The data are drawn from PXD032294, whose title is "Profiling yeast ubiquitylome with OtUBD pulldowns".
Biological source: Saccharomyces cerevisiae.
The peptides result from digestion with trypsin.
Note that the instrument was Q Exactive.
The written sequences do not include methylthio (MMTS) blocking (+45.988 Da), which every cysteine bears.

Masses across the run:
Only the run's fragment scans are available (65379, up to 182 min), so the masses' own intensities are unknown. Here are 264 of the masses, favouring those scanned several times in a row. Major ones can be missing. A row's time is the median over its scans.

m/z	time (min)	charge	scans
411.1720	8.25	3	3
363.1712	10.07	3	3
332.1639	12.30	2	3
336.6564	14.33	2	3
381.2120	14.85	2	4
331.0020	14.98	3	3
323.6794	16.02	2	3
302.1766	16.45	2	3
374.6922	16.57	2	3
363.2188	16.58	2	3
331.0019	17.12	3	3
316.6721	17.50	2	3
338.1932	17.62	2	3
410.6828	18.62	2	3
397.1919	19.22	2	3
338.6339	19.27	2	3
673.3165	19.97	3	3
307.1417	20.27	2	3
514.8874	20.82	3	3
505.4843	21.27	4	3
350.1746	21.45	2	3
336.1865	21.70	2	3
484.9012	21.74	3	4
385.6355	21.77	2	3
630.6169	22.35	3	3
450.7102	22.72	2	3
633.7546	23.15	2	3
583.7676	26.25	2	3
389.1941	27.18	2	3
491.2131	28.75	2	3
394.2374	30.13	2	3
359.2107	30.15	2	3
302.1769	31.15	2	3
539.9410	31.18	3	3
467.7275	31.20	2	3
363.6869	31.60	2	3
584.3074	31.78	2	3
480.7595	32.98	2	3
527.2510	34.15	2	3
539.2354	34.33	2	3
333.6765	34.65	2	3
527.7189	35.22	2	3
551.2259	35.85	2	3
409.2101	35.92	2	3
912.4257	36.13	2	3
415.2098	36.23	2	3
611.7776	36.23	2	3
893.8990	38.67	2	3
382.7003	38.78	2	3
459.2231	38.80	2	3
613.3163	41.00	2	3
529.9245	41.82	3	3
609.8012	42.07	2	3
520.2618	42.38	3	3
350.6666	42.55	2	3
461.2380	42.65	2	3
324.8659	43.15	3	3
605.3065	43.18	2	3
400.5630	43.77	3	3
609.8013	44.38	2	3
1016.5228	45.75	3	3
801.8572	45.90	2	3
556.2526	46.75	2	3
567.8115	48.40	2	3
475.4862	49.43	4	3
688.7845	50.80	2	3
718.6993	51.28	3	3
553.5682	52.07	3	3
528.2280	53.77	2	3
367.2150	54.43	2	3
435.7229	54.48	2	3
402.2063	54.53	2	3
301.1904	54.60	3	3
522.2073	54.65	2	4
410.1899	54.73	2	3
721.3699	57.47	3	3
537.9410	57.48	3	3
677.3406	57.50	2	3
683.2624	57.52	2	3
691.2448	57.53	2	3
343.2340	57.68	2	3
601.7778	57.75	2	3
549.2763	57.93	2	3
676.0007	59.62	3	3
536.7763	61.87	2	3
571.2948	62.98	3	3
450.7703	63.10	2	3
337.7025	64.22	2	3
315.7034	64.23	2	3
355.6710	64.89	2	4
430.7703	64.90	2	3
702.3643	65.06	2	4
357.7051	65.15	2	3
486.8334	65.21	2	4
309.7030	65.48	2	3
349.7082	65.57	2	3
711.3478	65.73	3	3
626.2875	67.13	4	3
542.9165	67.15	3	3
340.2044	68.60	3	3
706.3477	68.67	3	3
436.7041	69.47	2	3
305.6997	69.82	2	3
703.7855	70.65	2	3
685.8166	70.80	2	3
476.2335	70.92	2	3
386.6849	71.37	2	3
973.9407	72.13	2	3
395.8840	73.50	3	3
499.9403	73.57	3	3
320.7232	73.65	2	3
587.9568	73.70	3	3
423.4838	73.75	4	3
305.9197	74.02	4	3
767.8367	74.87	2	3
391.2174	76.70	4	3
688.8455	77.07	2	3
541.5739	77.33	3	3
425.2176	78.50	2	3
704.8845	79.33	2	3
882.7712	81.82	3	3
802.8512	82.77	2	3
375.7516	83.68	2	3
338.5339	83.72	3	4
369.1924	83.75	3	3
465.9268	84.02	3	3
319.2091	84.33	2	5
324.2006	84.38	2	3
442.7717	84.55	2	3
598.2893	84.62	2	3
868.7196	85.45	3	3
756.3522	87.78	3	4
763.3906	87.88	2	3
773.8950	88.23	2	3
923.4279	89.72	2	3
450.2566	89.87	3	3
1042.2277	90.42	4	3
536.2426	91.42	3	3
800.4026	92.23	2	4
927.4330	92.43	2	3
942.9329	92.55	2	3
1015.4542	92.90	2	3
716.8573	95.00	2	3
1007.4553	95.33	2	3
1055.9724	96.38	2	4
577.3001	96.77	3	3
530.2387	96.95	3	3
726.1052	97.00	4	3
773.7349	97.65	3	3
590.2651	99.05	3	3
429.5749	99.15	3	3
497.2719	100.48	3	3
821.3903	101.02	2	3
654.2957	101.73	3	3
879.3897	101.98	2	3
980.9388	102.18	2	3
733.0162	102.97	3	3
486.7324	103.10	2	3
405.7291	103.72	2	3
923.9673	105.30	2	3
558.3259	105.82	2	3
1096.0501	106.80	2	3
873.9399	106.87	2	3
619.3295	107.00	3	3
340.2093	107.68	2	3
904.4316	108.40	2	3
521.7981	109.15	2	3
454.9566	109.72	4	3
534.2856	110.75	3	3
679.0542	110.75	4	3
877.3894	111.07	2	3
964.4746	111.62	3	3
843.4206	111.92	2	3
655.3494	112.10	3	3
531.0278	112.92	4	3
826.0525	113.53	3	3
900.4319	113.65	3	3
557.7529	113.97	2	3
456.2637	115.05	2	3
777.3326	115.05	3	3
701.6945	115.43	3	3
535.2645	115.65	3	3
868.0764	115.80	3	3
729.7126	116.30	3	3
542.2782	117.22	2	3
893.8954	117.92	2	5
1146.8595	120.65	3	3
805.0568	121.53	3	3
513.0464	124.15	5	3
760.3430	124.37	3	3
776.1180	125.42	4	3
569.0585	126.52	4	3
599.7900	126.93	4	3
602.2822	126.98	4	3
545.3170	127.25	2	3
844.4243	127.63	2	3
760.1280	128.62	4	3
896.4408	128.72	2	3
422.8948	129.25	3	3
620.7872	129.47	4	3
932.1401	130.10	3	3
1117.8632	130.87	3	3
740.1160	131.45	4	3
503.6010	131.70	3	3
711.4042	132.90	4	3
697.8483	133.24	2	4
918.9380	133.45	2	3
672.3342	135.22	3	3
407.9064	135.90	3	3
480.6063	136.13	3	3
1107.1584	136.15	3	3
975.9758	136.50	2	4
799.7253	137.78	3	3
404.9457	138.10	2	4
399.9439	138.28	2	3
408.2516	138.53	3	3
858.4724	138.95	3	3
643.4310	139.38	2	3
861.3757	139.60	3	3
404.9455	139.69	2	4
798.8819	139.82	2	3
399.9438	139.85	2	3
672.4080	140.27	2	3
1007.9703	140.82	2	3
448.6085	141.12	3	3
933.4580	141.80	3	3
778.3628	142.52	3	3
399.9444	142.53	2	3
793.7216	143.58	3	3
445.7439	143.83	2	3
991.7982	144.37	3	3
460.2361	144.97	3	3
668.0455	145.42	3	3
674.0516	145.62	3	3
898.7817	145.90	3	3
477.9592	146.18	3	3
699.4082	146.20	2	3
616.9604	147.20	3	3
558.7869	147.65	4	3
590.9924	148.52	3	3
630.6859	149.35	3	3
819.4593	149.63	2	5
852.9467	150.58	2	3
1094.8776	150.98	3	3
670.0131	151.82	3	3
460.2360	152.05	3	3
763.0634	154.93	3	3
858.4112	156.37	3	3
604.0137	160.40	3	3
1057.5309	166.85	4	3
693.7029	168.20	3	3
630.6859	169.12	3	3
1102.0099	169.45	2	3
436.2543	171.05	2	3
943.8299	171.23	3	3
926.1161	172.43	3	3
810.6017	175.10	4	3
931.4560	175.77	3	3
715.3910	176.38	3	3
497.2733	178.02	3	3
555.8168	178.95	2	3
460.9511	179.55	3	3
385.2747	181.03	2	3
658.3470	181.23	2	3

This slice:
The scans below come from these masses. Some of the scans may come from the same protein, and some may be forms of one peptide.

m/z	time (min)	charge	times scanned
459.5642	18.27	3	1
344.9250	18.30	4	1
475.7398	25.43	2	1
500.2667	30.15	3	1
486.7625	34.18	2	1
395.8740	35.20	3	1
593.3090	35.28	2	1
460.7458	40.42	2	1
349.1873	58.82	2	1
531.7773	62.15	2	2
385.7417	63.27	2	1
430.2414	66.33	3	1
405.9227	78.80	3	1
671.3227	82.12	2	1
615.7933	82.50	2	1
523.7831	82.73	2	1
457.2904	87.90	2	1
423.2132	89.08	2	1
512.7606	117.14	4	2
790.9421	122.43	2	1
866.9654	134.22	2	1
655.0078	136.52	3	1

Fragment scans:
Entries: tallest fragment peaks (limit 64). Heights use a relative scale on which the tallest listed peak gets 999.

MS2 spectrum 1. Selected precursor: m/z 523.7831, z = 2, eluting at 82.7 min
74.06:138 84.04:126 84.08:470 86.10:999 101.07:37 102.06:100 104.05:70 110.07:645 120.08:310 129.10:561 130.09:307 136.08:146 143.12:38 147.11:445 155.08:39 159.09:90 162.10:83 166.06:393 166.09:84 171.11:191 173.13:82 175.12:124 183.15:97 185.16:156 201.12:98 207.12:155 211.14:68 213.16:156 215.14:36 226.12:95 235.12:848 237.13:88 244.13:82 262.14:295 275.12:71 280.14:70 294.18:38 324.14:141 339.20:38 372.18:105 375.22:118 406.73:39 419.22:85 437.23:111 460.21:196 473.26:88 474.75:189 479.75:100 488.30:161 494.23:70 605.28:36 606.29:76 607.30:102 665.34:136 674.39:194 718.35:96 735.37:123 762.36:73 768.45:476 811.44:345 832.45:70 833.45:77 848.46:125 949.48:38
Top candidate: TPLQLTMDK, very strong, 99%
Fragment assignments:
74.06 138 a_1
84.04 126 imm. Q-NH3
84.08 470 imm. K-NH3
86.10 999 imm. L/I
101.07 37 imm. Q
102.06 100 ?
104.05 70 imm. M
110.07 645 ?
120.08 310 ?
129.10 561 y_1-H2O
130.09 307 y_1-NH3
136.08 146 ?
143.12 38 ?
147.11 445 y_1
155.08 39 ?
159.09 90 ?
162.10 83 ?
166.06 393 ?
166.09 84 ?
171.11 191 a_2
173.13 82 ?
175.12 124 ?
183.15 97 ?
185.16 156 ?
201.12 98 ?
207.12 155 ?
211.14 68 ?
213.16 156 ?
215.14 36 ?
226.12 95 ?
235.12 848 ?
237.13 88 ?
244.13 82 y_2-H2O
262.14 295 y_2
275.12 71 ?
280.14 70 ?
294.18 38 b_3-H2O
324.14 141 ?
339.20 38 PLQ internal
372.18 105 ?
375.22 118 ?
406.73 39 ?
419.22 85 ?
437.23 111 ?
460.21 196 ?
473.26 88 y_8 2+
474.75 189 ?
479.75 100 ?
488.30 161 ?
494.23 70 y_4
605.28 36 ?
606.29 76 ?
607.30 102 y_5
665.34 136 ?
674.39 194 ?
718.35 96 ?
735.37 123 y_6
762.36 73 ?
768.45 476 ?
811.44 345 ?
832.45 70 ?
833.45 77 ?
848.46 125 y_7
949.48 38 ?

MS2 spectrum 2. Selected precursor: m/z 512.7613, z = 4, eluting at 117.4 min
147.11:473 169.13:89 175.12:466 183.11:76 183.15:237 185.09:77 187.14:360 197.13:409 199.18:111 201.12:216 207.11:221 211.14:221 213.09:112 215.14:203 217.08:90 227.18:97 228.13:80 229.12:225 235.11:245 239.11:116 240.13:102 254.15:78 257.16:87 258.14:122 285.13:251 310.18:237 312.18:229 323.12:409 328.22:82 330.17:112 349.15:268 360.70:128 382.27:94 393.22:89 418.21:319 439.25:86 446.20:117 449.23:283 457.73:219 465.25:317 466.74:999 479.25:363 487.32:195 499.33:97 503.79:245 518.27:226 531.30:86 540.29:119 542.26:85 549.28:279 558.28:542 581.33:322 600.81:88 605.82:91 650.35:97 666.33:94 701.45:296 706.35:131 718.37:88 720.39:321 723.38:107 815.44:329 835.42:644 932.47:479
Top candidate: YANPLLDTLDPN[+0.9840]GTIHHR, very strong, 99%
Fragment assignments:
147.11 473 ?
169.13 89 ?
175.12 466 y_1
183.11 76 ?
183.15 237 ?
185.09 77 ?
187.14 360 ?
197.13 409 ?
199.18 111 ?
201.12 216 ?
207.11 221 a_2
211.14 221 ?
213.09 112 ?
215.14 203 ?
217.08 90 ?
227.18 97 ?
228.13 80 ?
229.12 225 ?
235.11 245 b_2
239.11 116 ?
240.13 102 ?
254.15 78 ?
257.16 87 ?
258.14 122 ?
285.13 251 ?
310.18 237 ?
312.18 229 y_2
323.12 409 ?
328.22 82 ?
330.17 112 ?
349.15 268 b_3
360.70 128 y_6 2+
382.27 94 ?
393.22 89 ?
418.21 319 y_7 2+
439.25 86 PLLD internal
446.20 117 b_4
449.23 283 y_3
457.73 219 y_8-H2O 2+
465.25 317 ?
466.74 999 y_8 2+
479.25 363 ?
487.32 195 ?
499.33 97 ?
503.79 245 ?
518.27 226 ?
531.30 86 ?
540.29 119 ?
542.26 85 b_5-NH3
549.28 279 ?
558.28 542 ?
581.33 322 ?
600.81 88 ?
605.82 91 ?
650.35 97 ?
666.33 94 ?
701.45 296 ?
706.35 131 ?
718.37 88 ?
720.39 321 y_6
723.38 107 ?
815.44 329 ?
835.42 644 y_7
932.47 479 y_8

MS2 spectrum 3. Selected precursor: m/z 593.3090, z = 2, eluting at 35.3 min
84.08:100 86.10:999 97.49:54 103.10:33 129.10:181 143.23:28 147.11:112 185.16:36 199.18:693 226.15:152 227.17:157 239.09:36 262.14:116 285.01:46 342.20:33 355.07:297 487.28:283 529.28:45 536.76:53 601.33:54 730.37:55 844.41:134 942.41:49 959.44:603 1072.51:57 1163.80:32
Top candidate: LLDNENPKDK, very strong, 99%
Fragment assignments:
84.08 100 imm. K-NH3
86.10 999 imm. L/I
97.49 54 ?
103.10 33 ?
129.10 181 y_1-H2O
143.23 28 ?
147.11 112 y_1
185.16 36 ?
199.18 693 a_2
226.15 152 PK internal
227.17 157 b_2
239.09 36 ?
262.14 116 y_2
285.01 46 ?
342.20 33 b_3
355.07 297 ?
487.28 283 y_4
529.28 45 ?
536.76 53 y_9 2+
601.33 54 y_5
730.37 55 y_6
844.41 134 y_7
942.41 49 y_8-NH3
959.44 603 y_8
1072.51 57 ?
1163.80 32 ?

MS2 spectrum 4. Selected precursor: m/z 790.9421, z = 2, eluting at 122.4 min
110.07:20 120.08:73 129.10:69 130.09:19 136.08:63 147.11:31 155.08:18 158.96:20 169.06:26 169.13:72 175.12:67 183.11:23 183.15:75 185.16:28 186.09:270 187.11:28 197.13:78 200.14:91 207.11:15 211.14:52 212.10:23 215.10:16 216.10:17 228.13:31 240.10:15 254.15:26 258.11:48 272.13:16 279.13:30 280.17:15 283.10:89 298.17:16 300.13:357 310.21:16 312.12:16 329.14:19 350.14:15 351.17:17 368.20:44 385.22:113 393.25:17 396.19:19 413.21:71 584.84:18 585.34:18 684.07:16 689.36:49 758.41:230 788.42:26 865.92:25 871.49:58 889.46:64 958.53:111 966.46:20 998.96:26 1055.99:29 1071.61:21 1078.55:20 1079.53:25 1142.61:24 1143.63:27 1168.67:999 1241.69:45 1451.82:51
Top candidate: GQNIPLSLPSSLAQR, very strong, 99%
Fragment assignments:
110.07 20 ?
120.08 73 ?
129.10 69 ?
130.09 19 ?
136.08 63 ?
147.11 31 ?
155.08 18 ?
158.96 20 ?
169.06 26 b_2-NH3
169.13 72 ?
175.12 67 y_1
183.11 23 ?
183.15 75 IP-CO internal
185.16 28 ?
186.09 270 b_2
187.11 28 ?
197.13 78 ?
200.14 91 NI-CO internal
207.11 15 ?
211.14 52 IP internal
212.10 23 ?
215.10 16 ?
216.10 17 ?
228.13 31 NI internal
240.10 15 ?
254.15 26 ?
258.11 48 ?
272.13 16 a_3
279.13 30 ?
280.17 15 PLS-H2O internal
283.10 89 b_3-NH3
298.17 16 PLS internal
300.13 357 b_3
310.21 16 ?
312.12 16 ?
329.14 19 ?
350.14 15 ?
351.17 17 ?
368.20 44 ?
385.22 113 a_4
393.25 17 ?
396.19 19 b_4-NH3
413.21 71 b_4
584.84 18 y_11 2+
585.34 18 y_11 2+ iso1
684.07 16 ?
689.36 49 ?
758.41 230 y_7
788.42 26 ?
865.92 25 ?
871.49 58 y_8
889.46 64 ?
958.53 111 y_9
966.46 20 ?
998.96 26 ?
1055.99 29 ?
1071.61 21 y_10
1078.55 20 ?
1079.53 25 ?
1142.61 24 ?
1143.63 27 ?
1168.67 999 y_11
1241.69 45 ?
1451.82 51 ?

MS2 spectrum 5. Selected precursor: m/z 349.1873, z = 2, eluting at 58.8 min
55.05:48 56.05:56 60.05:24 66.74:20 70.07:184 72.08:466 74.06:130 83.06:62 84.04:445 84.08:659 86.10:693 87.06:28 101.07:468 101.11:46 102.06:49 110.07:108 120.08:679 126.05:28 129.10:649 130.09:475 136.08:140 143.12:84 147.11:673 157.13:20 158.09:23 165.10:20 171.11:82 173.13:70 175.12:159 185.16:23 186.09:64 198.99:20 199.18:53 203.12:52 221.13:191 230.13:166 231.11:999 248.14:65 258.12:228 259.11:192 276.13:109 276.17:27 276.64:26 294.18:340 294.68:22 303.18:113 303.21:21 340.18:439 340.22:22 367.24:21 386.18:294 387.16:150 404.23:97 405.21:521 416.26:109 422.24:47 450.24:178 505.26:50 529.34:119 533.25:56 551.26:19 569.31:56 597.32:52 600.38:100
Top candidate: not identified

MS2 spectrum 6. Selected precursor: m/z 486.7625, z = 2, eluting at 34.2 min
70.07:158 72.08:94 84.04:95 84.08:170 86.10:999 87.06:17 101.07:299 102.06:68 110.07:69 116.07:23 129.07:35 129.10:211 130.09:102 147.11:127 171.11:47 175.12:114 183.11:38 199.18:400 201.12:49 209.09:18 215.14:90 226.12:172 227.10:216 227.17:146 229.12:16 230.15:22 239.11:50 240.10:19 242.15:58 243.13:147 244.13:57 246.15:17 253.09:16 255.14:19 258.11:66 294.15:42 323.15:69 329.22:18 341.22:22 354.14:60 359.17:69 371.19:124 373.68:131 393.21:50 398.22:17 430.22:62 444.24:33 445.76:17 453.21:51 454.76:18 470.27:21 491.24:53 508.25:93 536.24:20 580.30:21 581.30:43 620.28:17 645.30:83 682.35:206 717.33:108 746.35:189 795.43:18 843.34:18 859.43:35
Top candidate: ILTHDVM[+15.9949]K, very strong, 99%
Fragment assignments:
70.07 158 ?
72.08 94 imm. V
84.04 95 ?
84.08 170 imm. K-NH3
86.10 999 imm. L/I
87.06 17 ?
101.07 299 ?
102.06 68 ?
110.07 69 imm. H
116.07 23 ?
129.07 35 ?
129.10 211 y_1-H2O
130.09 102 y_1-NH3
147.11 127 y_1
171.11 47 ?
175.12 114 ?
183.11 38 ?
199.18 400 a_2
201.12 49 ?
209.09 18 ?
215.14 90 LT internal
226.12 172 ?
227.10 216 ?
227.17 146 b_2
229.12 16 ?
230.15 22 y_2-CH4SO
239.11 50 TH internal
240.10 19 ?
242.15 58 ?
243.13 147 ?
244.13 57 ?
246.15 17 ?
253.09 16 HD internal
255.14 19 ?
258.11 66 ?
294.15 42 y_2
323.15 69 y_5 2+
329.22 18 y_3-CH4SO
341.22 22 ?
354.14 60 THD internal
359.17 69 ?
371.19 124 ?
373.68 131 y_6 2+
393.21 50 y_3
398.22 17 y_7-CH4SO 2+
430.22 62 y_7 2+
444.24 33 y_4-CH4SO
445.76 17 ?
453.21 51 THDV internal
454.76 18 prec-CH4SO 2+
470.27 21 ?
491.24 53 ?
508.25 93 y_4
536.24 20 ?
580.30 21 b_5
581.30 43 y_5-CH4SO
620.28 17 ?
645.30 83 y_5
682.35 206 y_6-CH4SO
717.33 108 ?
746.35 189 y_6
795.43 18 y_7-CH4SO
843.34 18 ?
859.43 35 y_7

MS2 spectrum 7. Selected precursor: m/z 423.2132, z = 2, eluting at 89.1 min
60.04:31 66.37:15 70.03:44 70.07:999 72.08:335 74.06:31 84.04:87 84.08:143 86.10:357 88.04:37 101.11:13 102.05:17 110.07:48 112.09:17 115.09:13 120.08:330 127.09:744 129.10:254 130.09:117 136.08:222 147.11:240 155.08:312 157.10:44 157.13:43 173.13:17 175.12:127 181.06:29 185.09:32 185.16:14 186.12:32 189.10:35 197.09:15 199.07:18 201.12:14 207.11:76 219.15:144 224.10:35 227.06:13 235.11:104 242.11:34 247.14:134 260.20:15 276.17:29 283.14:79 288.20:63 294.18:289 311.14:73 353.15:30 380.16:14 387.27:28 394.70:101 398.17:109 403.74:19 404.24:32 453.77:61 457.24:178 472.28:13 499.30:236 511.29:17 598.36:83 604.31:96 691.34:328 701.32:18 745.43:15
Top candidate: GPSFYFK, very strong, 99%
Fragment assignments:
60.04 31 imm. S
66.37 15 ?
70.03 44 ?
70.07 999 imm. P
72.08 335 ?
74.06 31 ?
84.04 87 ?
84.08 143 imm. K-NH3
86.10 357 ?
88.04 37 ?
101.11 13 imm. K
102.05 17 ?
110.07 48 ?
112.09 17 ?
115.09 13 ?
120.08 330 imm. F
127.09 744 a_2
129.10 254 y_1-H2O
130.09 117 y_1-NH3
136.08 222 imm. Y
147.11 240 y_1
155.08 312 b_2
157.10 44 PS-CO internal
157.13 43 ?
173.13 17 ?
175.12 127 ?
181.06 29 ?
185.09 32 PS internal
185.16 14 ?
186.12 32 ?
189.10 35 ?
197.09 15 ?
199.07 18 ?
201.12 14 ?
207.11 76 SF-CO internal
219.15 144 ?
224.10 35 b_3-H2O
227.06 13 ?
235.11 104 SF internal
242.11 34 b_3
247.14 134 ?
260.20 15 ?
276.17 29 y_2-H2O
283.14 79 FY-CO internal
288.20 63 ?
294.18 289 y_2
311.14 73 FY internal
353.15 30 ?
380.16 14 SFY-H2O internal
387.27 28 ?
394.70 101 y_6 2+
398.17 109 SFY internal
403.74 19 ?
404.24 32 ?
453.77 61 ?
457.24 178 y_3
472.28 13 ?
499.30 236 ?
511.29 17 ?
598.36 83 ?
604.31 96 y_4
691.34 328 y_5
701.32 18 ?
745.43 15 ?

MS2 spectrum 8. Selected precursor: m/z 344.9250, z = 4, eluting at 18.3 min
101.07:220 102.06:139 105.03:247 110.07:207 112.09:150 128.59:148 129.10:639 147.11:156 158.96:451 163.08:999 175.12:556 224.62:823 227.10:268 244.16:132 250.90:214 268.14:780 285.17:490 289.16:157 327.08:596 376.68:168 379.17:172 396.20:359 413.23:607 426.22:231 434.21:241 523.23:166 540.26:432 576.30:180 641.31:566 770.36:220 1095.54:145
Top candidate: QRQPPETNHNR, very strong, 99%
Fragment assignments:
101.07 220 a_1
102.06 139 imm. E
105.03 247 ?
110.07 207 imm. H
112.09 150 imm. R-NH3
128.59 148 ?
129.10 639 ?
147.11 156 ?
158.96 451 ?
163.08 999 ?
175.12 556 y_1
224.62 823 ?
227.10 268 PE internal
244.16 132 ?
250.90 214 ?
268.14 780 b_2-NH3
285.17 490 b_2
289.16 157 y_2
327.08 596 ?
376.68 168 y_6-H2O 2+
379.17 172 ?
396.20 359 b_3-NH3
413.23 607 b_3
426.22 231 y_3
434.21 241 y_7 2+
523.23 166 y_4-NH3
540.26 432 y_4
576.30 180 ?
641.31 566 y_5
770.36 220 y_6
1095.54 145 ?

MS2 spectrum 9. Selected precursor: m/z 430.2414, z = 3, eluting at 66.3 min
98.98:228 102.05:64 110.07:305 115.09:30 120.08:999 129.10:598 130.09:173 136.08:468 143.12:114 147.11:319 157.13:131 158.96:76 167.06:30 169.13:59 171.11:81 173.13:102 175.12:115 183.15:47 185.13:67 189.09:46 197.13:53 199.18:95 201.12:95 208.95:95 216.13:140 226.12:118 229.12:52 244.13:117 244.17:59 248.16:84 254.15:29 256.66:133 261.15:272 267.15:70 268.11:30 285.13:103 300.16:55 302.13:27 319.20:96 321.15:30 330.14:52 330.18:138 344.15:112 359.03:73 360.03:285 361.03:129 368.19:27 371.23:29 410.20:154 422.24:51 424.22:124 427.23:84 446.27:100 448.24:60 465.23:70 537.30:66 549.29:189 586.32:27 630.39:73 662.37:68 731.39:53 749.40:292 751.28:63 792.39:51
Top candidate: SKNPLSLTEATK, very strong, 99%
Fragment assignments:
98.98 228 ?
102.05 64 imm. E
110.07 305 ?
115.09 30 ?
120.08 999 ?
129.10 598 y_1-H2O
130.09 173 y_1-NH3
136.08 468 ?
143.12 114 ?
147.11 319 y_1
157.13 131 ?
158.96 76 ?
167.06 30 ?
169.13 59 ?
171.11 81 ?
173.13 102 ?
175.12 115 ?
183.15 47 ?
185.13 67 ?
189.09 46 ?
197.13 53 ?
199.18 95 ?
201.12 95 ?
208.95 95 ?
216.13 140 b_2
226.12 118 ?
229.12 52 ?
244.13 117 ?
244.17 59 ?
248.16 84 y_2
254.15 29 ?
256.66 133 ?
261.15 272 ?
267.15 70 ?
268.11 30 ?
285.13 103 ?
300.16 55 ?
302.13 27 TEA internal
319.20 96 y_3
321.15 30 ?
330.14 52 ?
330.18 138 b_3
344.15 112 ?
359.03 73 ?
360.03 285 ?
361.03 129 ?
368.19 27 ?
371.23 29 ?
410.20 154 b_4-NH3
422.24 51 ?
424.22 124 ?
427.23 84 b_4
446.27 100 ?
448.24 60 y_4
465.23 70 ?
537.30 66 y_10 2+
549.29 189 y_5
586.32 27 ?
630.39 73 ?
662.37 68 y_6
731.39 53 y_7-H2O
749.40 292 y_7
751.28 63 ?
792.39 51 ?

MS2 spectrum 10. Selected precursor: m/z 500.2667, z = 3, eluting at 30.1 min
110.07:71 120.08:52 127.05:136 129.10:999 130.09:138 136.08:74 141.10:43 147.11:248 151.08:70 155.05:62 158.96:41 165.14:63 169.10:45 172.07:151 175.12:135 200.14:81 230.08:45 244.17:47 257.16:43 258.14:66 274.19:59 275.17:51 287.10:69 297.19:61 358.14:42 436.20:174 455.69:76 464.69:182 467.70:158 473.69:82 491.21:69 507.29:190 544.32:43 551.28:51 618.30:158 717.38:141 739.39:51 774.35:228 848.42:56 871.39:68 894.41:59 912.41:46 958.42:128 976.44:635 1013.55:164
Top candidate: GNDAKPAKVEDVQK, very strong, 99%
Fragment assignments:
110.07 71 ?
120.08 52 ?
127.05 136 ?
129.10 999 y_1-H2O
130.09 138 y_1-NH3
136.08 74 ?
141.10 43 ?
147.11 248 y_1
151.08 70 ?
155.05 62 b_2-NH3
158.96 41 ?
165.14 63 ?
169.10 45 ?
172.07 151 b_2
175.12 135 ?
200.14 81 ?
230.08 45 ?
244.17 47 ?
257.16 43 y_2-H2O
258.14 66 y_2-NH3
274.19 59 ?
275.17 51 y_2
287.10 69 b_3
297.19 61 AKP internal
358.14 42 b_4
436.20 174 ?
455.69 76 ?
464.69 182 ?
467.70 158 ?
473.69 82 ?
491.21 69 ?
507.29 190 y_9 2+
544.32 43 ?
551.28 51 ?
618.30 158 y_5
717.38 141 y_6
739.39 51 ?
774.35 228 ?
848.42 56 ?
871.39 68 ?
894.41 59 ?
912.41 46 ?
958.42 128 ?
976.44 635 ?
1013.55 164 y_9

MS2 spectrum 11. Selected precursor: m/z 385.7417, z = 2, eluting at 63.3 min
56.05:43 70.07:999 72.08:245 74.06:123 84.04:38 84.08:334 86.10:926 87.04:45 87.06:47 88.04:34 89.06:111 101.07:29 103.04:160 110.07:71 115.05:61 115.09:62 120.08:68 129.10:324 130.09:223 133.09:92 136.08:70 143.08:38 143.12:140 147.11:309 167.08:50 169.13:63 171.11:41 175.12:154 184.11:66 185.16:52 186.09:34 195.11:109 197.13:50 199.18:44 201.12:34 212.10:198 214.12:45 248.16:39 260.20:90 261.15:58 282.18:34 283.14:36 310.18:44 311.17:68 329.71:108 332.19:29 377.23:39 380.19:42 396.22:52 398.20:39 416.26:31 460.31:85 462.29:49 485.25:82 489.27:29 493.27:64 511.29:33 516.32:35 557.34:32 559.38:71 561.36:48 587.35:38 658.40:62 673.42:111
Top candidate: PNVSLIK, very strong, 99%
Fragment assignments:
56.05 43 ?
70.07 999 imm. P
72.08 245 imm. V
74.06 123 ?
84.04 38 ?
84.08 334 imm. K-NH3
86.10 926 imm. L/I
87.04 45 ?
87.06 47 imm. N
88.04 34 ?
89.06 111 ?
101.07 29 ?
103.04 160 ?
110.07 71 ?
115.05 61 ?
115.09 62 ?
120.08 68 ?
129.10 324 y_1-H2O
130.09 223 y_1-NH3
133.09 92 ?
136.08 70 ?
143.08 38 ?
143.12 140 ?
147.11 309 y_1
167.08 50 ?
169.13 63 ?
171.11 41 ?
175.12 154 ?
184.11 66 a_2
185.16 52 ?
186.09 34 ?
195.11 109 ?
197.13 50 ?
199.18 44 ?
201.12 34 SL internal
212.10 198 b_2
214.12 45 NV internal
248.16 39 ?
260.20 90 y_2
261.15 58 ?
282.18 34 ?
283.14 36 ?
310.18 44 ?
311.17 68 b_3
329.71 108 ?
332.19 29 ?
377.23 39 prec-NH3 2+
380.19 42 b_4-H2O
396.22 52 ?
398.20 39 b_4
416.26 31 ?
460.31 85 y_4
462.29 49 ?
485.25 82 ?
489.27 29 ?
493.27 64 ?
511.29 33 b_5
516.32 35 ?
557.34 32 ?
559.38 71 y_5
561.36 48 ?
587.35 38 ?
658.40 62 ?
673.42 111 y_6

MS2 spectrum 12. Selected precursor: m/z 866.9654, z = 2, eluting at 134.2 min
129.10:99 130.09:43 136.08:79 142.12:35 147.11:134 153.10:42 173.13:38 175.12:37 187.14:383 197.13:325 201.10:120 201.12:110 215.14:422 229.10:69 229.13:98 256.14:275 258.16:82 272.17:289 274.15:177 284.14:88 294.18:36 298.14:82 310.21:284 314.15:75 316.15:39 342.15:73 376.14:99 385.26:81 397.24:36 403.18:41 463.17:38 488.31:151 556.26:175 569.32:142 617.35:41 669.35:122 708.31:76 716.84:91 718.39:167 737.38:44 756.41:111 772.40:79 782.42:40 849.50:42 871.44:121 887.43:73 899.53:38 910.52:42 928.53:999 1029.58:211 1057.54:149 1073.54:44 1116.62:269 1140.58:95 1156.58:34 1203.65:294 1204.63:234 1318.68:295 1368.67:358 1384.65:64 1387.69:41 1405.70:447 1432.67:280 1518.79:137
Top candidate: LTLSDSSTPLTEDLIK, very strong, 99%
Fragment assignments:
129.10 99 y_1-H2O
130.09 43 y_1-NH3
136.08 79 ?
142.12 35 ?
147.11 134 y_1
153.10 42 ?
173.13 38 LS-CO internal
175.12 37 ?
187.14 383 a_2
197.13 325 b_2-H2O
201.10 120 ?
201.12 110 LS internal
215.14 422 b_2
229.10 69 ?
229.13 98 ?
256.14 275 ?
258.16 82 ?
272.17 289 ?
274.15 177 ?
284.14 88 ?
294.18 36 ?
298.14 82 LSD-H2O internal
310.21 284 b_3-H2O
314.15 75 ?
316.15 39 LSD internal
342.15 73 ?
376.14 99 ?
385.26 81 ?
397.24 36 b_4-H2O
403.18 41 LSDS internal
463.17 38 ?
488.31 151 y_4
556.26 175 PLTED internal
569.32 142 ?
617.35 41 y_5
669.35 122 PLTEDL internal
708.31 76 ?
716.84 91 ?
718.39 167 y_6
737.38 44 ?
756.41 111 ?
772.40 79 ?
782.42 40 ?
849.50 42 ?
871.44 121 ?
887.43 73 ?
899.53 38 ?
910.52 42 y_8-H2O
928.53 999 y_8
1029.58 211 y_9
1057.54 149 ?
1073.54 44 ?
1116.62 269 y_10
1140.58 95 ?
1156.58 34 ?
1203.65 294 y_11
1204.63 234 ?
1318.68 295 y_12
1368.67 358 ?
1384.65 64 ?
1387.69 41 y_13-H2O
1405.70 447 y_13
1432.67 280 ?
1518.79 137 y_14

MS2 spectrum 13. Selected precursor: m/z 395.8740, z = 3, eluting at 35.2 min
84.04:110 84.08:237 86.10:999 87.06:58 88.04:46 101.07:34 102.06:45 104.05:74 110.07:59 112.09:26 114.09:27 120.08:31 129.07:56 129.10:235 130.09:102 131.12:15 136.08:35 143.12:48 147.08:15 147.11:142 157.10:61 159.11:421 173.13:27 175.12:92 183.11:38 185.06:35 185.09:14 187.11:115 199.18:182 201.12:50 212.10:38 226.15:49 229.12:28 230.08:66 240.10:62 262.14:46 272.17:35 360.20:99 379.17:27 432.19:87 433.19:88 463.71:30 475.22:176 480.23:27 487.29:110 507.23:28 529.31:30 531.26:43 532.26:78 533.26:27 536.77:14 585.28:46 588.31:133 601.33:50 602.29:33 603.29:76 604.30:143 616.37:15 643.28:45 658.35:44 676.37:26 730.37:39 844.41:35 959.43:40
Same neutral mass as scan 3, at another charge and at about the same time. The peaks in common include that scan's y_1, y_2, y_4, y_5, y_6, y_7, y_8 and y_9 2+.
Top candidate: LLDNENPKDK, very strong, 99%
Fragment assignments:
84.04 110 imm. E-H2O
84.08 237 imm. K-NH3
86.10 999 imm. L/I
87.06 58 imm. N
88.04 46 imm. D
101.07 34 ?
102.06 45 imm. E
104.05 74 ?
110.07 59 ?
112.09 26 ?
114.09 27 ?
120.08 31 ?
129.07 56 ?
129.10 235 y_1-H2O
130.09 102 y_1-NH3
131.12 15 ?
136.08 35 ?
143.12 48 ?
147.08 15 ?
147.11 142 y_1
157.10 61 ?
159.11 421 ?
173.13 27 ?
175.12 92 ?
183.11 38 ?
185.06 35 ?
185.09 14 ?
187.11 115 y_3-NH3 2+
199.18 182 a_2
201.12 50 ?
212.10 38 ?
226.15 49 ?
229.12 28 ?
230.08 66 ?
240.10 62 ?
262.14 46 y_2
272.17 35 ?
360.20 99 ?
379.17 27 ?
432.19 87 ?
433.19 88 ?
463.71 30 ?
475.22 176 ?
480.23 27 y_8 2+
487.29 110 y_4
507.23 28 ?
529.31 30 ?
531.26 43 ?
532.26 78 ?
533.26 27 ?
536.77 14 y_9 2+
585.28 46 ?
588.31 133 ?
601.33 50 y_5
602.29 33 ?
603.29 76 ?
604.30 143 ?
616.37 15 ?
643.28 45 ?
658.35 44 ?
676.37 26 ?
730.37 39 y_6
844.41 35 y_7
959.43 40 y_8

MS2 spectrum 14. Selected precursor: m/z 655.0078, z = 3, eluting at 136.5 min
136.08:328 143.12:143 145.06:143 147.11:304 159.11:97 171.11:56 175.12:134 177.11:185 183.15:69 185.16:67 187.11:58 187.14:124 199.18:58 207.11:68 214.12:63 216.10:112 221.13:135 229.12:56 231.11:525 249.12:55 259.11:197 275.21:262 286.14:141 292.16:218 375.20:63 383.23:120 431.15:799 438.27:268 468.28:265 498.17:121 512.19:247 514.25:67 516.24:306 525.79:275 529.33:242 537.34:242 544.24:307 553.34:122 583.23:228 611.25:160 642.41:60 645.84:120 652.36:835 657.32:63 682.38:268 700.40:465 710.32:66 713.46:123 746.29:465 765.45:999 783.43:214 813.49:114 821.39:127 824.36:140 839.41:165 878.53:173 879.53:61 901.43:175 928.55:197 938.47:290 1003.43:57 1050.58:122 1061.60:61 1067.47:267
Top candidate: RLPSVETLGSVNVICSDK, strong, 90%
Fragment assignments:
136.08 328 ?
143.12 143 ?
145.06 143 ?
147.11 304 y_1
159.11 97 ?
171.11 56 ?
175.12 134 b_3-H2O 2+
177.11 185 ?
183.15 69 ?
185.16 67 ?
187.11 58 ?
187.14 124 ?
199.18 58 ?
207.11 68 ?
214.12 63 ?
216.10 112 ?
221.13 135 ?
229.12 56 ?
231.11 525 ?
249.12 55 ?
259.11 197 ?
275.21 262 ?
286.14 141 ?
292.16 218 ?
375.20 63 ?
383.23 120 ?
431.15 799 ?
438.27 268 ?
468.28 265 ?
498.17 121 y_4
512.19 247 ?
514.25 67 ?
516.24 306 ?
525.79 275 ?
529.33 242 ?
537.34 242 ?
544.24 307 ?
553.34 122 b_5
583.23 228 ?
611.25 160 y_5
642.41 60 ?
645.84 120 ?
652.36 835 ?
657.32 63 ?
682.38 268 b_6
700.40 465 ?
710.32 66 y_6
713.46 123 ?
746.29 465 ?
765.45 999 ?
783.43 214 b_7
813.49 114 ?
821.39 127 ?
824.36 140 y_7
839.41 165 ?
878.53 173 ?
879.53 61 ?
901.43 175 ?
928.55 197 ?
938.47 290 ?
1003.43 57 ?
1050.58 122 ?
1061.60 61 ?
1067.47 267 y_10

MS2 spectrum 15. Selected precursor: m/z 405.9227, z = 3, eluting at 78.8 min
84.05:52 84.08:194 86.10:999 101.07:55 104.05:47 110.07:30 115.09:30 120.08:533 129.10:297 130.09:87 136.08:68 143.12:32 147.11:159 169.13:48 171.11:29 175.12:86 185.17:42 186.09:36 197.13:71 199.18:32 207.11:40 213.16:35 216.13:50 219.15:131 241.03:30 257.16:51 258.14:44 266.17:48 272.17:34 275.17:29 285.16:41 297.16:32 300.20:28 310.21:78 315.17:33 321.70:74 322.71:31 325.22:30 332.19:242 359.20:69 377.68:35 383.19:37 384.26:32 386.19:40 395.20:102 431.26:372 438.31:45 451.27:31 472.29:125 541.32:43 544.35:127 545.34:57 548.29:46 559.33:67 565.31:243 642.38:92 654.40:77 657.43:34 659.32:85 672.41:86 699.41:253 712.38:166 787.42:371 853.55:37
Top candidate: FSKPVLIVGQK, strong, 90%
Fragment assignments:
84.05 52 imm. Q-NH3
84.08 194 imm. K-NH3
86.10 999 imm. L/I
101.07 55 imm. Q
104.05 47 ?
110.07 30 ?
115.09 30 ?
120.08 533 imm. F
129.10 297 y_1-H2O
130.09 87 y_1-NH3
136.08 68 ?
143.12 32 ?
147.11 159 y_1
169.13 48 PV-CO internal
171.11 29 ?
175.12 86 ?
185.17 42 VL-CO internal
186.09 36 GQ internal
197.13 71 PV internal
199.18 32 ?
207.11 40 a_2
213.16 35 VL internal
216.13 50 y_4 2+
219.15 131 ?
241.03 30 ?
257.16 51 y_2-H2O
258.14 44 y_2-NH3
266.17 48 ?
272.17 34 ?
275.17 29 y_2
285.16 41 VGQ internal
297.16 32 ?
300.20 28 ?
310.21 78 PVL internal
315.17 33 y_3-NH3
321.70 74 ?
322.71 31 ?
325.22 30 KPV internal
332.19 242 y_3
359.20 69 ?
377.68 35 ?
383.19 37 ?
384.26 32 ?
386.19 40 ?
395.20 102 ?
431.26 372 y_4
438.31 45 KPVL internal
451.27 31 ?
472.29 125 ?
541.32 43 b_5-H2O
544.35 127 y_5
545.34 57 ?
548.29 46 ?
559.33 67 b_5
565.31 243 ?
642.38 92 ?
654.40 77 b_6-H2O
657.43 34 y_6
659.32 85 ?
672.41 86 b_6
699.41 253 ?
712.38 166 ?
787.42 371 ?
853.55 37 y_8

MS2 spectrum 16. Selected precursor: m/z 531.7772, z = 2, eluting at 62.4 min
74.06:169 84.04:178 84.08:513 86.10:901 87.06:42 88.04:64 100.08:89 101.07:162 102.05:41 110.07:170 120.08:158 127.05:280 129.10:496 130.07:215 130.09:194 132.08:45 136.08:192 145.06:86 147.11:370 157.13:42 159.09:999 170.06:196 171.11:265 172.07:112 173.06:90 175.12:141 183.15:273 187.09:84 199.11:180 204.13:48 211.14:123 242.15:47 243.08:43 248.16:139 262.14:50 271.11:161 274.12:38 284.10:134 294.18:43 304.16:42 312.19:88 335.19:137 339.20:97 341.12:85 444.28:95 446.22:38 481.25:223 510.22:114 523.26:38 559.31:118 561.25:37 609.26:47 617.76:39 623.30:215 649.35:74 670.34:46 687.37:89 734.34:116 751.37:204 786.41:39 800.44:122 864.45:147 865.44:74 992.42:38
Compared with scan 1, this peptide measures about 15.99 Da heavier. Shared peaks include scan 1's y_1 and y_2. Shifted by that mass, divided by the ion's charge: that scan's y_4 to 510.22, y_5 to 623.30, y_6 to 751.37, y_7 to 864.45, y_8 2+ to 481.25.
Top candidate: TPLQLTM[+15.9949]DK, very strong, 99%
Fragment assignments:
74.06 169 a_1
84.04 178 imm. Q-NH3
84.08 513 imm. K-NH3
86.10 901 imm. L/I
87.06 42 ?
88.04 64 imm. D
100.08 89 ?
101.07 162 imm. Q
102.05 41 ?
110.07 170 ?
120.08 158 ?
127.05 280 ?
129.10 496 y_1-H2O
130.07 215 ?
130.09 194 y_1-NH3
132.08 45 ?
136.08 192 ?
145.06 86 ?
147.11 370 y_1
157.13 42 ?
159.09 999 ?
170.06 196 ?
171.11 265 a_2
172.07 112 ?
173.06 90 ?
175.12 141 ?
183.15 273 ?
187.09 84 ?
199.11 180 b_2
204.13 48 ?
211.14 123 ?
242.15 47 ?
243.08 43 ?
248.16 139 ?
262.14 50 y_2
271.11 161 ?
274.12 38 ?
284.10 134 ?
294.18 43 b_3-H2O
304.16 42 ?
312.19 88 b_3
335.19 137 ?
339.20 97 PLQ internal
341.12 85 ?
444.28 95 ?
446.22 38 y_4-CH4SO
481.25 223 y_8 2+
510.22 114 y_4
523.26 38 prec-NH3 2+
559.31 118 y_5-CH4SO
561.25 37 ?
609.26 47 ?
617.76 39 ?
623.30 215 y_5
649.35 74 ?
670.34 46 ?
687.37 89 y_6-CH4SO
734.34 116 y_6-NH3
751.37 204 y_6
786.41 39 ?
800.44 122 y_7-CH4SO
864.45 147 y_7
865.44 74 ?
992.42 38 ?

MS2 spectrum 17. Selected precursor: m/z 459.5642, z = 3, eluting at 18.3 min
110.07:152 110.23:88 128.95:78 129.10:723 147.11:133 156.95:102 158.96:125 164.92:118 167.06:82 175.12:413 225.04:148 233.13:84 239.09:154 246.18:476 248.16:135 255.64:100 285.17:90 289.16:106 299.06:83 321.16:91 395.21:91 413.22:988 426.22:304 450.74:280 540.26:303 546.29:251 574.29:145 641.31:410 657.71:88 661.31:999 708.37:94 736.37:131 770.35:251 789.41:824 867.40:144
The same neutral mass as scan 8, at another charge and at about the same time. Shared peaks include that scan's b_2, b_3, y_1, y_2, y_3, y_4, y_5 and y_6.
Top candidate: QRQPPETNHNR, very strong, 99%
Fragment assignments:
110.07 152 imm. H
110.23 88 ?
128.95 78 ?
129.10 723 ?
147.11 133 ?
156.95 102 ?
158.96 125 ?
164.92 118 ?
167.06 82 ?
175.12 413 y_1
225.04 148 ?
233.13 84 ?
239.09 154 ?
246.18 476 ?
248.16 135 ?
255.64 100 b_4 2+
285.17 90 b_2
289.16 106 y_2
299.06 83 ?
321.16 91 y_5 2+
395.21 91 b_3-H2O
413.22 988 b_3
426.22 304 y_3
450.74 280 ?
540.26 303 y_4
546.29 251 ?
574.29 145 ?
641.31 410 y_5
657.71 88 ?
661.31 999 ?
708.37 94 ?
736.37 131 b_6
770.35 251 y_6
789.41 824 ?
867.40 144 y_7

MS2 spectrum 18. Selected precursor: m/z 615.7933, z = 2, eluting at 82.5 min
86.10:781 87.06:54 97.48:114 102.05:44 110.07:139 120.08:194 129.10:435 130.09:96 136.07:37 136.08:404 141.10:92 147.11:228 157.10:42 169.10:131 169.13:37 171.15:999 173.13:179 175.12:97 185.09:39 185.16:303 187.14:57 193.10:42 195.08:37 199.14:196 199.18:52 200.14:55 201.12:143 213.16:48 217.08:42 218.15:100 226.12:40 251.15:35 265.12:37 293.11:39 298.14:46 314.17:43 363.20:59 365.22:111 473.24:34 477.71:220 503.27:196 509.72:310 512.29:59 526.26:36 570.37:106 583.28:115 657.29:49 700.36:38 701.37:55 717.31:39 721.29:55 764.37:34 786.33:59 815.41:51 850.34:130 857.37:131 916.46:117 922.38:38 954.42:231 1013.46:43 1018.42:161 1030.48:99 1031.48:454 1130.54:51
Top candidate: LVPAECHLM[+15.9949]R, strong, 90%
Fragment assignments:
86.10 781 imm. L/I
87.06 54 ?
97.48 114 ?
102.05 44 imm. E
110.07 139 imm. H
120.08 194 ?
129.10 435 ?
130.09 96 ?
136.07 37 ?
136.08 404 ?
141.10 92 ?
147.11 228 ?
157.10 42 ?
169.10 131 ?
169.13 37 ?
171.15 999 ?
173.13 179 ?
175.12 97 y_1
185.09 39 ?
185.16 303 a_2
187.14 57 ?
193.10 42 ?
195.08 37 ?
199.14 196 ?
199.18 52 ?
200.14 55 ?
201.12 143 ?
213.16 48 b_2
217.08 42 ?
218.15 100 ?
226.12 40 ?
251.15 35 ?
265.12 37 ?
293.11 39 ?
298.14 46 PAE internal
314.17 43 ?
363.20 59 ?
365.22 111 ?
473.24 34 ?
477.71 220 y_8-CH4SO 2+
503.27 196 ?
509.72 310 y_8 2+
512.29 59 ?
526.26 36 ?
570.37 106 ?
583.28 115 ?
657.29 49 y_5-CH4SO
700.36 38 ?
701.37 55 ?
717.31 39 ?
721.29 55 y_5
764.37 34 ?
786.33 59 ?
815.41 51 ?
850.34 130 y_6
857.37 131 y_7-CH4SO
916.46 117 ?
922.38 38 ?
954.42 231 y_8-CH4SO
1013.46 43 ?
1018.42 161 y_8
1030.48 99 ?
1031.48 454 ?
1130.54 51 ?
Apparently also in the isolation window: VVDTNSTFFAK, 2+, precursor 614.81. Ions: y_1 147.11, b_2 199.14, y_2 218.15, y_3 365.22, y_4 512.29, y_6 700.36, y_9 1030.48

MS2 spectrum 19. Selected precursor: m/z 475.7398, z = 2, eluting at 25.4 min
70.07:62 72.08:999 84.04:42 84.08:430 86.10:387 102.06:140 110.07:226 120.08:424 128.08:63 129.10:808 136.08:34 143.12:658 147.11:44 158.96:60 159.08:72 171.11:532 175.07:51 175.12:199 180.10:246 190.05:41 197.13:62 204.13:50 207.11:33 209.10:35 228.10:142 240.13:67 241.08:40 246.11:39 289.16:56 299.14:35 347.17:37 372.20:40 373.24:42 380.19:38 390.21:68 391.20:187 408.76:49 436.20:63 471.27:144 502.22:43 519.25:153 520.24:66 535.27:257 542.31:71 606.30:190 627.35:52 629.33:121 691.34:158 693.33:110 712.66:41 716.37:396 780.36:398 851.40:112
Top candidate: VASSAVM[+15.9949]NR, very strong, 99%
Fragment assignments:
70.07 62 ?
72.08 999 imm. V
84.04 42 ?
84.08 430 ?
86.10 387 ?
102.06 140 ?
110.07 226 ?
120.08 424 ?
128.08 63 ?
129.10 808 ?
136.08 34 ?
143.12 658 a_2
147.11 44 ?
158.96 60 ?
159.08 72 AS internal
171.11 532 b_2
175.07 51 SS internal
175.12 199 y_1
180.10 246 ?
190.05 41 ?
197.13 62 ?
204.13 50 ?
207.11 33 ?
209.10 35 ?
228.10 142 ?
240.13 67 b_3-H2O
241.08 40 ?
246.11 39 ?
289.16 56 y_2
299.14 35 ?
347.17 37 y_6 2+
372.20 40 y_3-CH4SO
373.24 42 ?
380.19 38 ?
390.21 68 ?
391.20 187 ?
408.76 49 ?
436.20 63 y_3
471.27 144 y_4-CH4SO
502.22 43 ?
519.25 153 ?
520.24 66 ?
535.27 257 y_4
542.31 71 y_5-CH4SO
606.30 190 y_5
627.35 52 ?
629.33 121 ?
691.34 158 ?
693.33 110 y_6
712.66 41 ?
716.37 396 y_7-CH4SO
780.36 398 y_7
851.40 112 y_8

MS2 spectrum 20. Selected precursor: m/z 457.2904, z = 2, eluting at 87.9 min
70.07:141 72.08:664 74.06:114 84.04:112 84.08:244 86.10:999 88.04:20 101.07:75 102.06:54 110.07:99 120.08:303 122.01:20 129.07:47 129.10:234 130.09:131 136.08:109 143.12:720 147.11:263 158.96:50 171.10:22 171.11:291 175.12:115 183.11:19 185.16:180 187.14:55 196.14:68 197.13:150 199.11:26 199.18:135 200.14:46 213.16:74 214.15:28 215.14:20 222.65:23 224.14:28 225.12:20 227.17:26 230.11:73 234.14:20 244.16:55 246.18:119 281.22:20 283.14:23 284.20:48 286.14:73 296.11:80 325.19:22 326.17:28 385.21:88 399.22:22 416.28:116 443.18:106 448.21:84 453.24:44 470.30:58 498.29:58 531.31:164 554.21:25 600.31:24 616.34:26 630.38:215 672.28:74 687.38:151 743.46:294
Top candidate: AVLVDGIVK, very strong, 99%
Fragment assignments:
70.07 141 ?
72.08 664 imm. V
74.06 114 ?
84.04 112 ?
84.08 244 imm. K-NH3
86.10 999 imm. L/I
88.04 20 imm. D
101.07 75 ?
102.06 54 ?
110.07 99 ?
120.08 303 ?
122.01 20 ?
129.07 47 ?
129.10 234 y_1-H2O
130.09 131 y_1-NH3
136.08 109 ?
143.12 720 a_2
147.11 263 y_1
158.96 50 ?
171.10 22 ?
171.11 291 b_2
175.12 115 ?
183.11 19 ?
185.16 180 VL-CO internal
187.14 55 ?
196.14 68 ?
197.13 150 ?
199.11 26 ?
199.18 135 ?
200.14 46 ?
213.16 74 VL internal
214.15 28 ?
215.14 20 ?
222.65 23 ?
224.14 28 ?
225.12 20 ?
227.17 26 ?
230.11 73 ?
234.14 20 ?
244.16 55 ?
246.18 119 y_2
281.22 20 ?
283.14 23 ?
284.20 48 b_3
286.14 73 DGI internal
296.11 80 ?
325.19 22 ?
326.17 28 ?
385.21 88 LVDG internal
399.22 22 ?
416.28 116 y_4
443.18 106 ?
448.21 84 ?
453.24 44 ?
470.30 58 a_5
498.29 58 b_5
531.31 164 y_5
554.21 25 ?
600.31 24 ?
616.34 26 ?
630.38 215 y_6
672.28 74 ?
687.38 151 ?
743.46 294 y_7

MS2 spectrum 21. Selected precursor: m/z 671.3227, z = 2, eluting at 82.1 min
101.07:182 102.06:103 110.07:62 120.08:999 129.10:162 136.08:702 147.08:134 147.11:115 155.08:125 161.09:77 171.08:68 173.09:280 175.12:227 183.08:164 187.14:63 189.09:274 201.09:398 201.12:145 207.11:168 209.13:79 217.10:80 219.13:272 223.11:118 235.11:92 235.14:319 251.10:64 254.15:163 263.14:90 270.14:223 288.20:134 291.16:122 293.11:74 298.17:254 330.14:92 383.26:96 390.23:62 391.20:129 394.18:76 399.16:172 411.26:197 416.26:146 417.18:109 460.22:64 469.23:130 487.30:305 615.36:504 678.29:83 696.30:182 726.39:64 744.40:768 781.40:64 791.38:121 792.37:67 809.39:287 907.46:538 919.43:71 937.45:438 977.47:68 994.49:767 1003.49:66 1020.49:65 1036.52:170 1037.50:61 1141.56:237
Top candidate: EAFSYEQAQLR, very strong, 99%
Fragment assignments:
101.07 182 imm. Q
102.06 103 a_1
110.07 62 ?
120.08 999 imm. F
129.10 162 ?
136.08 702 imm. Y
147.08 134 ?
147.11 115 ?
155.08 125 ?
161.09 77 ?
171.08 68 ?
173.09 280 a_2
175.12 227 y_1
183.08 164 b_2-H2O
187.14 63 ?
189.09 274 ?
201.09 398 b_2
201.12 145 ?
207.11 168 FS-CO internal
209.13 79 ?
217.10 80 FS-H2O internal
219.13 272 ?
223.11 118 SY-CO internal
235.11 92 FS internal
235.14 319 ?
251.10 64 SY internal
254.15 163 ?
263.14 90 ?
270.14 223 ?
288.20 134 y_2
291.16 122 ?
293.11 74 YE internal
298.17 254 ?
330.14 92 b_3-H2O
383.26 96 ?
390.23 62 ?
391.20 129 ?
394.18 76 ?
399.16 172 ?
411.26 197 ?
416.26 146 y_3
417.18 109 b_4-H2O
460.22 64 ?
469.23 130 ?
487.30 305 y_4
615.36 504 y_5
678.29 83 ?
696.30 182 ?
726.39 64 y_6-H2O
744.40 768 y_6
781.40 64 ?
791.38 121 ?
792.37 67 ?
809.39 287 ?
907.46 538 y_7
919.43 71 ?
937.45 438 ?
977.47 68 y_8-NH3
994.49 767 y_8
1003.49 66 ?
1020.49 65 ?
1036.52 170 ?
1037.50 61 ?
1141.56 237 y_9

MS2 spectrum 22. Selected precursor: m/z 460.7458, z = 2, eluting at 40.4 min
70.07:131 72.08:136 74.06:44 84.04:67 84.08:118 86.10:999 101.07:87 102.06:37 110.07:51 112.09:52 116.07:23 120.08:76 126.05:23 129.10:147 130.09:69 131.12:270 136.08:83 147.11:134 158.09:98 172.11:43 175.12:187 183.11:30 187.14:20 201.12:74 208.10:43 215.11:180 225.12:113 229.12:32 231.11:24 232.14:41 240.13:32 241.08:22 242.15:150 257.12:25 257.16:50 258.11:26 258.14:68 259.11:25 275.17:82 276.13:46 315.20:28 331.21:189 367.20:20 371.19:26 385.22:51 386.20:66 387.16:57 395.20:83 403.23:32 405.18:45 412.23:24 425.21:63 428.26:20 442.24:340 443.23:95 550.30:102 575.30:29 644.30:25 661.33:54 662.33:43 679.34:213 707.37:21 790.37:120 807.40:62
Top candidate: LQEFQQK, very strong, 99%
Fragment assignments:
70.07 131 ?
72.08 136 ?
74.06 44 ?
84.04 67 imm. E-H2O
84.08 118 imm. K-NH3
86.10 999 imm. L/I
101.07 87 imm. Q
102.06 37 imm. E
110.07 51 ?
112.09 52 ?
116.07 23 ?
120.08 76 imm. F
126.05 23 ?
129.10 147 y_1-H2O
130.09 69 y_1-NH3
131.12 270 ?
136.08 83 ?
147.11 134 y_1
158.09 98 ?
172.11 43 ?
175.12 187 ?
183.11 30 ?
187.14 20 ?
201.12 74 ?
208.10 43 ?
215.11 180 ?
225.12 113 b_2-NH3
229.12 32 ?
231.11 24 ?
232.14 41 ?
240.13 32 ?
241.08 22 ?
242.15 150 b_2
257.12 25 QQ internal
257.16 50 y_2-H2O
258.11 26 QE internal
258.14 68 y_2-NH3
259.11 25 ?
275.17 82 y_2
276.13 46 FQ internal
315.20 28 ?
331.21 189 ?
367.20 20 ?
371.19 26 b_3
385.22 51 y_3-H2O
386.20 66 y_3-NH3
387.16 57 QEF-H2O internal
395.20 83 y_6-H2O 2+
403.23 32 y_3
405.18 45 QEF internal
412.23 24 ?
425.21 63 ?
428.26 20 ?
442.24 340 ?
443.23 95 ?
550.30 102 y_4
575.30 29 ?
644.30 25 ?
661.33 54 y_5-H2O
662.33 43 ?
679.34 213 y_5
707.37 21 ?
790.37 120 y_6-NH3
807.40 62 y_6

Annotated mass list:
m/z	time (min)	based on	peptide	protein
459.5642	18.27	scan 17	QRQPPETNHNR	PSR2
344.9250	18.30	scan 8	QRQPPETNHNR	PSR2
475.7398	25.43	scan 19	VASSAVM[+15.9949]NR	NUP2
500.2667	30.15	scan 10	GNDAKPAKVEDVQK	NUP2
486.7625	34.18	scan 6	ILTHDVM[+15.9949]K	PMR1
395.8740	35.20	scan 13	LLDNENPKDK	SKI8
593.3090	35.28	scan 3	LLDNENPKDK	SKI8
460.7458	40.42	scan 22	LQEFQQK	PSR2
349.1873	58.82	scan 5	not assigned	-
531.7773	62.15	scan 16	TPLQLTM[+15.9949]DK	PMR1
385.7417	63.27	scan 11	PNVSLIK	RPL33A (or a close relative)
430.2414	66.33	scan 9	SKNPLSLTEATK	NUP2
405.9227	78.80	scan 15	FSKPVLIVGQK	DIS3
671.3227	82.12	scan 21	EAFSYEQAQLR	DIS3
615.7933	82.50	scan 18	LVPAECHLM[+15.9949]R	PMR1
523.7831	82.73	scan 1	TPLQLTMDK	PMR1
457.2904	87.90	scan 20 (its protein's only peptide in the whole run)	AVLVDGIVK	DAS2 (rests on one peptide)
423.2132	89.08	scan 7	GPSFYFK	PHO89
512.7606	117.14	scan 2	YANPLLDTLDPN[+0.9840]GTIHHR	PSR2
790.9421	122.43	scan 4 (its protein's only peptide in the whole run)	GQNIPLSLPSSLAQR	SLM2 (rests on one peptide)
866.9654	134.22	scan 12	LTLSDSSTPLTEDLIK	PMR1
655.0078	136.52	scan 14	RLPSVETLGSVNVICSDK	PMR1

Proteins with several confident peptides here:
- Scans 1, 6, 12, 14, 16 and 18: 5 peptides of Calcium-transporting ATPase 1 (PMR1, P13586). These scans cover residues 148-157, 277-285, 355-372, 553-568 and 806-813 of its 950 residues.
- Scans 2, 8, 17 and 22: 3 peptides of Probable phosphatase PSR2 (PSR2, Q07949). These scans cover residues 20-30, 221-227 and 295-312 of its 397 residues.
- Scans 9, 10 and 19: 3 peptides of Nucleoporin NUP2 (NUP2, P32499). These scans cover residues 30-38, 146-159 and 261-272 of its 720 residues.
- Scans 15 and 21: 2 peptides of Exosome complex exonuclease DIS3 (DIS3, Q08162). These scans cover residues 295-305 and 650-660 of its 1001 residues.